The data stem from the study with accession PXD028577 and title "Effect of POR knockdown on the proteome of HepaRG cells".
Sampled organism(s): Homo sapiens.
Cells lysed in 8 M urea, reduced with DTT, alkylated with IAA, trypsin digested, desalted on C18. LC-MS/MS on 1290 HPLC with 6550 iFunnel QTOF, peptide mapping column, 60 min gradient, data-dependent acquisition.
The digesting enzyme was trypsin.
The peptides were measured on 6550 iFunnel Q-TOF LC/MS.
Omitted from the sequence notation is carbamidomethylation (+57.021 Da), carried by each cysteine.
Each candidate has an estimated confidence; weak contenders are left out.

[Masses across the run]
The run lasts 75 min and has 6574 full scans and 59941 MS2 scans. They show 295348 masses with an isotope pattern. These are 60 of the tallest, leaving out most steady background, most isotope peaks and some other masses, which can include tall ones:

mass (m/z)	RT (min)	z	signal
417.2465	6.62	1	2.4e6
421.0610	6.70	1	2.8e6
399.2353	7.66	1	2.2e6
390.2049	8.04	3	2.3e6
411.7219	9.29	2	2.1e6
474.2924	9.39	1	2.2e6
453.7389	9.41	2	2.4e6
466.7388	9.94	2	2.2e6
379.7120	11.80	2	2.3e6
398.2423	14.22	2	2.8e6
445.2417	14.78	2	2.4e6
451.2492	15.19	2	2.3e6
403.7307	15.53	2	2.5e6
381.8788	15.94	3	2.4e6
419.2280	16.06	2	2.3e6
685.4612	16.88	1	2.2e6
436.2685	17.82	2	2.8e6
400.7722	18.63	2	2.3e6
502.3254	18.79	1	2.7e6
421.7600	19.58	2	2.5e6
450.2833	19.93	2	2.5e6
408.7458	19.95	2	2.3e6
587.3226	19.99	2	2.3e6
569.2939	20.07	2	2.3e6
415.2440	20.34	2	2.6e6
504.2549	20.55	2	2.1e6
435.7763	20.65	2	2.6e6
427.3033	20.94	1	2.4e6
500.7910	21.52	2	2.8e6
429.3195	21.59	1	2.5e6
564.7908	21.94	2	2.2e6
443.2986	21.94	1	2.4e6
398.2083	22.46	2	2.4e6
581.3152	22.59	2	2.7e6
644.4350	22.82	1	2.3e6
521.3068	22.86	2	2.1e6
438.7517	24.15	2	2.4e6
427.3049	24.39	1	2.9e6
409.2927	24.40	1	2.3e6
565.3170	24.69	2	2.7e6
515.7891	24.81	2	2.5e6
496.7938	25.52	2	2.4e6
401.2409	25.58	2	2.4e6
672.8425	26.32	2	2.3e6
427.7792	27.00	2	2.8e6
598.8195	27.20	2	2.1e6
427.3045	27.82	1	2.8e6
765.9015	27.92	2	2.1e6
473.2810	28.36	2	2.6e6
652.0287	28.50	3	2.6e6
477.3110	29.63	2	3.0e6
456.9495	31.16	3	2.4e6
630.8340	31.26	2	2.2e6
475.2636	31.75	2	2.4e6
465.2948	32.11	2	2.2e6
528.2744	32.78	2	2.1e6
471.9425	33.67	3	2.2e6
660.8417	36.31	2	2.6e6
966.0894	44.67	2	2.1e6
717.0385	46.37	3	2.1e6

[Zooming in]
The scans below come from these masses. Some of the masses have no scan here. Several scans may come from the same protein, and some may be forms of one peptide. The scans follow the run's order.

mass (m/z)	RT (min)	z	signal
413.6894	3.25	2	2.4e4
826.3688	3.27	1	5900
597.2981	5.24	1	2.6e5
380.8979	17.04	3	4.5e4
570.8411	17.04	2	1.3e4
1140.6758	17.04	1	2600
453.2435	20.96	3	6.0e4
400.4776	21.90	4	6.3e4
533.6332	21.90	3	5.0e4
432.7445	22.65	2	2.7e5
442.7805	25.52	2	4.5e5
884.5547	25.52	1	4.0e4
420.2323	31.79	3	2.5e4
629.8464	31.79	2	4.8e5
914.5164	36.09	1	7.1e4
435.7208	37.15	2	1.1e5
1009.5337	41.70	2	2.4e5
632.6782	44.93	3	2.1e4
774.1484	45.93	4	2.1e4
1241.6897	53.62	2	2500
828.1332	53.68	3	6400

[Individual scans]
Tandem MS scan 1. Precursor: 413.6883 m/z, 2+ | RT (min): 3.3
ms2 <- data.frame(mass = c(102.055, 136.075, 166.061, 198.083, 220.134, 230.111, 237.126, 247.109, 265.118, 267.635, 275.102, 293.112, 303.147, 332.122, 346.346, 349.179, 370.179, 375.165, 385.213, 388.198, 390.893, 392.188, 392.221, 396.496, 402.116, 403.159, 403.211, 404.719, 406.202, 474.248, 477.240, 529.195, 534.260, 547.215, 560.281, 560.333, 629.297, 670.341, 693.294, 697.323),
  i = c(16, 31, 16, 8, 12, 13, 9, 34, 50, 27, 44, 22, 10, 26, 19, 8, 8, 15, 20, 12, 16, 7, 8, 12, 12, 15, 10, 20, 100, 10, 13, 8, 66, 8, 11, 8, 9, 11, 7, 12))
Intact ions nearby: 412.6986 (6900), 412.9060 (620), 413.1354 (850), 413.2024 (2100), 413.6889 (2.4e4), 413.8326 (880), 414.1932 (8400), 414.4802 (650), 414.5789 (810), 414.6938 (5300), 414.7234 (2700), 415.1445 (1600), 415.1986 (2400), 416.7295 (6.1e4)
Suggested sequence: EYGAGSSR (0.99)
Ions assigned: {"y3": 349.179, "y4": 406.202, "y5": 477.240, "y6": 534.260, "y6^2+": 267.635, "y7": 697.323, "b2": 293.112, "y4-18": 388.198, "b2-18": 275.102, "b3-18": 332.122, "b4-18": 403.159, "b6-18": 547.215, "a1": 102.055, "a2": 265.118, "Imm-Y": 136.075}

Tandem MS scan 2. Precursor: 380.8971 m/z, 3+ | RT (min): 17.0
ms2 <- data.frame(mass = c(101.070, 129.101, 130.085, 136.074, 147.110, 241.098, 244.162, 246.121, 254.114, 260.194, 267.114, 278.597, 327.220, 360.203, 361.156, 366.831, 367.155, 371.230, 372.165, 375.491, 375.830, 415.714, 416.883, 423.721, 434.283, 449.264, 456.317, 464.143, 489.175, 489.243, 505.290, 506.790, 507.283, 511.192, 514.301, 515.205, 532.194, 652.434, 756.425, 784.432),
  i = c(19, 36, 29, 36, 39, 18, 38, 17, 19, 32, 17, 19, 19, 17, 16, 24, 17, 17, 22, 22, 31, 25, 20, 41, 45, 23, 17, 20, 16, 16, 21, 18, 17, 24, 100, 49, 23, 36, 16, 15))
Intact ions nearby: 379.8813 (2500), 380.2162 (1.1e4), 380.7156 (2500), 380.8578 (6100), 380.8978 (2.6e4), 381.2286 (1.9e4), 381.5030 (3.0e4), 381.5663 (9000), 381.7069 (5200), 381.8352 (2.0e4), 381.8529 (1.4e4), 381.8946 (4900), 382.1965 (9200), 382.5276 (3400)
Suggested sequence: ICSKPVVLPK (0.99)
Ions assigned: {"y1": 147.110, "y2": 244.162, "y4": 456.317, "y6": 652.434, "y8^2+": 434.283, "y9^2+": 514.301, "b3": 361.156, "b4": 489.243, "b7": 784.432, "b8^2+": 449.264, "y1-18": 129.101, "y1-17": 130.085, "y9-18^2+": 505.290, "a2": 246.121}

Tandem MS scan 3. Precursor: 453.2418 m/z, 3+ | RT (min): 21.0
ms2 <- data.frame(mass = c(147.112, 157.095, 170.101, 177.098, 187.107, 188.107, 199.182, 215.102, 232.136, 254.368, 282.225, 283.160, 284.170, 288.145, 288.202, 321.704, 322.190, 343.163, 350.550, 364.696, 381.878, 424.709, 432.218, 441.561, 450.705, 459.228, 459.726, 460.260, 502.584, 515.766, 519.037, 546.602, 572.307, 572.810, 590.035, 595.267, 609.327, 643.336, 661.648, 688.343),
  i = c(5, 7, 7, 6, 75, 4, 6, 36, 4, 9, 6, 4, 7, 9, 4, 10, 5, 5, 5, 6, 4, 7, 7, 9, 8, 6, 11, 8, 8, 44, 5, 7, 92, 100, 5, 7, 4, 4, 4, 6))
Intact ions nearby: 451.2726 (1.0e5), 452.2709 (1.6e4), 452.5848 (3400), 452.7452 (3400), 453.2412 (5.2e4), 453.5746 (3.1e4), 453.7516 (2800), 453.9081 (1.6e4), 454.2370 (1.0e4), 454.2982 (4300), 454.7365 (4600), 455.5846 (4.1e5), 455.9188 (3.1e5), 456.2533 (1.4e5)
Suggested sequence: DVLLQVDDERR (0.98)
Ions assigned: {"y3": 460.260, "y4^2+": 288.145, "y7^2+": 459.228, "y8^2+": 515.766, "y9^2+": 572.307, "b2": 215.102, "y7-17^2+": 450.705, "a2": 187.107, "y9^2+ isotope": 572.810}

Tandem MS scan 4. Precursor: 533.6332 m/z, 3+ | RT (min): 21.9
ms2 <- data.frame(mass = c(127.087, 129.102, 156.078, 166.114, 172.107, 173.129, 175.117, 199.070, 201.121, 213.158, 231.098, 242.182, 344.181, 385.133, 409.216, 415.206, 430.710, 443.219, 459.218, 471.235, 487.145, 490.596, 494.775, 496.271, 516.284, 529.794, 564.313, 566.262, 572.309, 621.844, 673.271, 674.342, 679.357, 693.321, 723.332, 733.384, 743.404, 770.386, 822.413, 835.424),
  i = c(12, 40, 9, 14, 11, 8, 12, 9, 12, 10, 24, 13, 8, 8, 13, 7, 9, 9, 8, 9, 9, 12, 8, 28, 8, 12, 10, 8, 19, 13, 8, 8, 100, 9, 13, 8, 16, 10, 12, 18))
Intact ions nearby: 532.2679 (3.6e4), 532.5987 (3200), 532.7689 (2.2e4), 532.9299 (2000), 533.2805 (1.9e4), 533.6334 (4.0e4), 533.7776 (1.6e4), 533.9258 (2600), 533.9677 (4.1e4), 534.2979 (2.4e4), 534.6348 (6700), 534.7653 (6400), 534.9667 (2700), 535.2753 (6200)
Suggested sequence: LKDVLLQVDDERR (0.99)
Ions assigned: {"y1": 175.117, "y2^2+": 166.114, "y7^2+": 459.218, "y9^2+": 572.309, "y10^2+": 621.844, "y11^2+": 679.357, "y12^2+": 743.404, "b2": 242.182}

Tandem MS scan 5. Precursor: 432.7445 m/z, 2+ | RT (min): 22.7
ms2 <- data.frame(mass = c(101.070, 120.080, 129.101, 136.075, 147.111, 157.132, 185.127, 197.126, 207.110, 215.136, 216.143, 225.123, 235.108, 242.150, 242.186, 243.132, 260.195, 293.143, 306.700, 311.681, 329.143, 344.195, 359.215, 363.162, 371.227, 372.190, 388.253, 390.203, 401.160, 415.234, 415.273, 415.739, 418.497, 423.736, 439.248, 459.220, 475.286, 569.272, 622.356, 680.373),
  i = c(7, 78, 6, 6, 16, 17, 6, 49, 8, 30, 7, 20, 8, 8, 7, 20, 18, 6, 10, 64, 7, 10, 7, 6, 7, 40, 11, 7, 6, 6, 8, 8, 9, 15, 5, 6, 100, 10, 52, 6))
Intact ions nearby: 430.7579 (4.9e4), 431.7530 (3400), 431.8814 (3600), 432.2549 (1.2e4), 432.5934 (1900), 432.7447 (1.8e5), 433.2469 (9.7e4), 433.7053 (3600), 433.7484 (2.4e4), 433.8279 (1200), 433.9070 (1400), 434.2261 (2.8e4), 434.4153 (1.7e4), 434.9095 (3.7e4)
Suggested sequence: ELFSQIK (0.99)
Ions assigned: {"y1": 147.111, "y2": 260.195, "y3": 388.253, "y4": 475.286, "y5": 622.356, "y5^2+": 311.681, "b2": 243.132, "b3": 390.203, "y1-18": 129.101, "y2-18": 242.186, "y3-17": 371.227, "y6-18^2+": 359.215, "b2-18": 225.123, "b3-18": 372.190, "b4-18": 459.220, "a2": 215.136, "precursor-18^2+": 423.736, "internal FS-28": 207.110, "internal FS": 235.108, "internal QI": 242.150, "internal FSQ": 363.162, "Imm-Q": 101.070, "Imm-F": 120.080}

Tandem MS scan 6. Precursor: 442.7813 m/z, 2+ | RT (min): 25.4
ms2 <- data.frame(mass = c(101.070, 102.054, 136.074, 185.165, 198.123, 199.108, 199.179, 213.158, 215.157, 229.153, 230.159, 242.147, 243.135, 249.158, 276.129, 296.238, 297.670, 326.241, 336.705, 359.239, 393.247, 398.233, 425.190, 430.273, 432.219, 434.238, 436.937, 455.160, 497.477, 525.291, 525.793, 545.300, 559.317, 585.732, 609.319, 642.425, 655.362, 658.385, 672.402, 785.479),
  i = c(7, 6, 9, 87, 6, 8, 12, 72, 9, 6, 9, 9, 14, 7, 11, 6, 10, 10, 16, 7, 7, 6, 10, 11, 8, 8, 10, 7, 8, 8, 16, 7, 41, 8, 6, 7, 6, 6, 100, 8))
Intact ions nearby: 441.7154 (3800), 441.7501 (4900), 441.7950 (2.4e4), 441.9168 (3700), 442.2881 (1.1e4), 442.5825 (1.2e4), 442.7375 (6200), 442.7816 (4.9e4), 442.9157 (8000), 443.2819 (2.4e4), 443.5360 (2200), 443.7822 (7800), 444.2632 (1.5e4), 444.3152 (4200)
Suggested sequence: VLLEAAIR (0.99)
Ions assigned: {"y3": 359.239, "y4": 430.273, "y5": 559.317, "y6": 672.402, "y6^2+": 336.705, "y7": 785.479, "y7^2+": 393.247, "b2": 213.158, "b3": 326.241, "y6-17": 655.362, "a2": 185.165, "internal LE": 243.135, "Imm-E": 102.054}

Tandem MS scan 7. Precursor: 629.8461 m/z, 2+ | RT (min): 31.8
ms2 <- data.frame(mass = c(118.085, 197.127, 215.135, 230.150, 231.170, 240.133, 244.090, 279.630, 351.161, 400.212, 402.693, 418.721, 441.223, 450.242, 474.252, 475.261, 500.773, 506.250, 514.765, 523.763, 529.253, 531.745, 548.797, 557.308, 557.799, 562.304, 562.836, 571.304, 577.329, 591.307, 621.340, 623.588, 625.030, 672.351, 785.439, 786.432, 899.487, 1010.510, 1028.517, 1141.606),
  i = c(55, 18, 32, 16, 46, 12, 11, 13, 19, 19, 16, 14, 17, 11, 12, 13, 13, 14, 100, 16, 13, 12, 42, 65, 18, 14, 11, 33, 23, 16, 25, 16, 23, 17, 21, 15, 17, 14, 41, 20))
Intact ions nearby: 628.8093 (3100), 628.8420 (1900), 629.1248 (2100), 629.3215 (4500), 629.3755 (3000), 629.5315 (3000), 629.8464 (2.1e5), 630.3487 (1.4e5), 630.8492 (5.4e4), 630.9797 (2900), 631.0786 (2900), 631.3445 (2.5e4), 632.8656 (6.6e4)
Suggested sequence: EKLEATINELV (0.99)
Ions assigned: {"y1": 118.085, "y2": 231.170, "y4": 474.252, "b5": 571.304, "b6": 672.351, "b7": 785.439, "b8": 899.487, "b8^2+": 450.242, "b9": 1028.517, "b9^2+": 514.765, "b10": 1141.606, "b2-18": 240.133, "b9-18": 1010.510, "b9-17^2+": 506.250, "b10-18^2+": 562.304, "a2": 230.150, "precursor-17^2+": 621.340, "internal NE": 244.090}

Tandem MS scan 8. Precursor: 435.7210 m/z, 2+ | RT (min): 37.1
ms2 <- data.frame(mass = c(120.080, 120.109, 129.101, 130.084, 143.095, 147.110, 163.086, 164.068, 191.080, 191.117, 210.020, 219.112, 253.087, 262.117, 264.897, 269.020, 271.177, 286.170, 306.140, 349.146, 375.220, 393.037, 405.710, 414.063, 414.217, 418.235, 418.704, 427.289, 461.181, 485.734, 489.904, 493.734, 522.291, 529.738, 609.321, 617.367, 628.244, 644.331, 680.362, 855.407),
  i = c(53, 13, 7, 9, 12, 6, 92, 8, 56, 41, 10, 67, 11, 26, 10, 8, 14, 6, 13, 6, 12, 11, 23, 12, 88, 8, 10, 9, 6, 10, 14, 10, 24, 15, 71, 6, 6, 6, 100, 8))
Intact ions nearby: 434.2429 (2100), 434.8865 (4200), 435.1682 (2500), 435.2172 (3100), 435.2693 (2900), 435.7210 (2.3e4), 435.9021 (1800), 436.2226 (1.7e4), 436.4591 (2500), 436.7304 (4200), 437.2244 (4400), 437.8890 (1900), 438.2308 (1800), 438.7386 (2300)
Suggested sequence: NFSEVFK (0.80)
Ions assigned: {"y1": 147.110, "y4": 522.291, "y5": 609.321, "b2": 262.117, "b3": 349.146, "y1-18": 129.101, "y1-17": 130.084, "Imm-F": 120.080}

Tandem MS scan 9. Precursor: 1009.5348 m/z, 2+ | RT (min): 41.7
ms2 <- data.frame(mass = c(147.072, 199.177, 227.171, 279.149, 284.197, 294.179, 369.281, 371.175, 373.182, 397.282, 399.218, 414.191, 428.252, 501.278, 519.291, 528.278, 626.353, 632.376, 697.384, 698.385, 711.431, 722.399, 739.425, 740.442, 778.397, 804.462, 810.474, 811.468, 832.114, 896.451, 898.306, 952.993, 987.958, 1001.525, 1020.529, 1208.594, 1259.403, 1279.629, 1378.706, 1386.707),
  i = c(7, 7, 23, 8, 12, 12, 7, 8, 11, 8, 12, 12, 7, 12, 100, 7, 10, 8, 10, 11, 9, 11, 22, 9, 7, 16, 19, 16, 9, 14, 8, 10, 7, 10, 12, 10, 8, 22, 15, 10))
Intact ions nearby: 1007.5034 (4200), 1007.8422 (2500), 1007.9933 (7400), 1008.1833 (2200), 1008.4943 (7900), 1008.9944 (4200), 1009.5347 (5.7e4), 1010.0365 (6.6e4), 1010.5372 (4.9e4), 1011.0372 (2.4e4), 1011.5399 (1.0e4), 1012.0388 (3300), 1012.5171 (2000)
Suggested sequence: IIGLDQVAGMSETALPGAFK (0.99)
Ions assigned: {"y2": 294.179, "y5": 519.291, "y6": 632.376, "y8": 804.462, "y10": 1020.529, "y12": 1208.594, "y13": 1279.629, "y14": 1378.706, "y18^2+": 896.451, "y19^2+": 952.993, "b2": 227.171, "b3": 284.197, "b4": 397.282, "b7": 739.425, "b8": 810.474, "b14": 1386.707, "b7-17": 722.399, "a2": 199.177}

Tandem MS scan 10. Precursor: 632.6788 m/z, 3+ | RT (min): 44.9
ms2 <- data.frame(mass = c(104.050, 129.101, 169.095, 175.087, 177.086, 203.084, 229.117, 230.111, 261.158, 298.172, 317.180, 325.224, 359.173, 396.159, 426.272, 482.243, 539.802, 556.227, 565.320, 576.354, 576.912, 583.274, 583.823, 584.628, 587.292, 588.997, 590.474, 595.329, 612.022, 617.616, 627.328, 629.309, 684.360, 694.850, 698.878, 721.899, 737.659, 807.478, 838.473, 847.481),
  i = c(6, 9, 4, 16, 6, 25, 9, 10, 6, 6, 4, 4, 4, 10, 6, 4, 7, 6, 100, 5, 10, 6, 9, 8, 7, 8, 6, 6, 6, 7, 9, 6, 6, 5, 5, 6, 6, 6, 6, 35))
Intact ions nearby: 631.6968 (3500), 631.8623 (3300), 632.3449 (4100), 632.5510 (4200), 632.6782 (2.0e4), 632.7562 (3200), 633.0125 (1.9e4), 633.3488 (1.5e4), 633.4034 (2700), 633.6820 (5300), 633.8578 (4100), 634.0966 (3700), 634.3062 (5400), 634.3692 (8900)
Suggested sequence: MAPSLTQEILSHLGLASK (0.60)
Ions assigned: {"y16^2+": 847.481, "y16^3+": 565.320, "y17^3+": 588.997, "b2": 203.084, "y1-18": 129.101, "y16-18^2+": 838.473, "b5-18": 482.243, "a2": 175.087}

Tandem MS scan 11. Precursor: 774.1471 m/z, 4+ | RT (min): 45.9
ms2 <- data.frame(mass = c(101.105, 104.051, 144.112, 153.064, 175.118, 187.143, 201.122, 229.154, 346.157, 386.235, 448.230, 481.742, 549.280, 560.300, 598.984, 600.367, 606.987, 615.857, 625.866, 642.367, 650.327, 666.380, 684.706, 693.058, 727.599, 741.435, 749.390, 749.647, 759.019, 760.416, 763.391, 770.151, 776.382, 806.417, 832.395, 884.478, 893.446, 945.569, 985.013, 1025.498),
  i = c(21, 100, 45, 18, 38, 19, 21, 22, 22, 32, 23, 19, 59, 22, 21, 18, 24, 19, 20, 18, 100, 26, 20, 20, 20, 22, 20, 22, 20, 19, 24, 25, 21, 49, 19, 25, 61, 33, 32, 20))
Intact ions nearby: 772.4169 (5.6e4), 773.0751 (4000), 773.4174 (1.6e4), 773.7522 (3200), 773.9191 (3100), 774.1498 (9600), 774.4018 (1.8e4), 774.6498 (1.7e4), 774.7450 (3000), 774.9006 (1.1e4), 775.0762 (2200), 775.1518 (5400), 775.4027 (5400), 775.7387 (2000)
Suggested sequence: [+43.0058]-TLKLTTPTYGDLNHLVSATMSGVTTCLR (0.30); TLK[+43.0058]LTTPTYGDLNHLVSATMSGVTTCLR (0.05)
Localization is not certain.
Ions assigned (top candidate): {"y1": 175.118, "y3": 448.230, "y4": 549.280, "y5": 650.327, "y6": 749.390, "y7": 806.417, "y8": 893.446, "b3": 386.235, "b5": 600.367, "b10^2+": 560.300, "b18^2+": 985.013, "b21^3+": 763.391, "internal VT": 201.122, "Imm-M": 104.051}

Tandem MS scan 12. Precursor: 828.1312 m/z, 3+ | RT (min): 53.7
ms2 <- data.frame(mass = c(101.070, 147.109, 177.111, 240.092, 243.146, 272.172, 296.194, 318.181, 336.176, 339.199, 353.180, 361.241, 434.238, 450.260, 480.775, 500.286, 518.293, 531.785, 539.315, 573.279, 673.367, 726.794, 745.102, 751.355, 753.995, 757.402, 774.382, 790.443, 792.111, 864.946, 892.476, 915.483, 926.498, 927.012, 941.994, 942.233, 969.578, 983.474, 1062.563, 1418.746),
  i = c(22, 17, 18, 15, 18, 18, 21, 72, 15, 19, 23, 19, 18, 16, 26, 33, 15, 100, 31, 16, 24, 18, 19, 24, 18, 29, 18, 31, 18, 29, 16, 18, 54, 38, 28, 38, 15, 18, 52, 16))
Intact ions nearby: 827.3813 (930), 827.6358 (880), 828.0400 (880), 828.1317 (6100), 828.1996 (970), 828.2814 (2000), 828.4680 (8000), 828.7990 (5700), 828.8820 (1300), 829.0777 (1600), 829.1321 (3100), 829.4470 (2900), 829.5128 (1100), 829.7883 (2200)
Suggested sequence: GLFISLPQLPPSAVPAEFAWTIK (0.90)
Ions assigned: {"y3": 361.241, "y9": 1062.563, "y9^2+": 531.785, "y14^2+": 757.402, "y17^2+": 926.498, "b3": 318.181, "b5": 518.293, "b9": 969.578, "b5-18": 500.286, "internal PPSA": 353.180, "Imm-Q": 101.070}

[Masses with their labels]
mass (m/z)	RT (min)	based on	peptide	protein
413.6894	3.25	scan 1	EYGAGSSR	ACO1
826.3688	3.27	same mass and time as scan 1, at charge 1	EYGAGSSR	ACO1
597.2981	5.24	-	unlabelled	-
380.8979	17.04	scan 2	ICSKPVVLPK	PRKDC
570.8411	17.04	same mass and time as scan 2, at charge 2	ICSKPVVLPK	PRKDC
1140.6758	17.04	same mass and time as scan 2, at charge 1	ICSKPVVLPK	PRKDC
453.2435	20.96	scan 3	DVLLQVDDERR	MYH9
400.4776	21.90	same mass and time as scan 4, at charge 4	LKDVLLQVDDERR	MYH9
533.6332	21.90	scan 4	LKDVLLQVDDERR	MYH9
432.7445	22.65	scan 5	ELFSQIK	TMT1B
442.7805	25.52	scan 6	VLLEAAIR	ACO1
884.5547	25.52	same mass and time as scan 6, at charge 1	VLLEAAIR	ACO1
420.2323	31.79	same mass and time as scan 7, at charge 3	EKLEATINELV	TXN
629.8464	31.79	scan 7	EKLEATINELV	TXN
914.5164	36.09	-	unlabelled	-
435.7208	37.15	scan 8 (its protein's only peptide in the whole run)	NFSEVFK (uncertain)	WRAP73, if the peptide is right (rests on one peptide)
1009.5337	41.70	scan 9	IIGLDQVAGMSETALPGAFK	MYH9
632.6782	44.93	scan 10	MAPSLTQEILSHLGLASK (uncertain)	ANXA9, if the peptide is right
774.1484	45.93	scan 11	[+43.0058]-TLKLTTPTYGDLNHLVSATMSGVTTCLR (only a guess)	TUBB (or a close relative), if the peptide is right
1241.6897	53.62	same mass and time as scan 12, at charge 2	GLFISLPQLPPSAVPAEFAWTIK	FUCA1
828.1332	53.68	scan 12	GLFISLPQLPPSAVPAEFAWTIK	FUCA1

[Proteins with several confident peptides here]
- Scans 1 and 6: 2 peptides of Cytoplasmic aconitate hydratase (ACO1, P21399). These scans cover residues 41-48 and 773-780 of its 889 residues.
- Scans 3, 4 and 9: 3 peptides of Myosin-9 (MYH9, P35579). These scans cover residues 618-637 and 1844-1856 of its 1960 residues.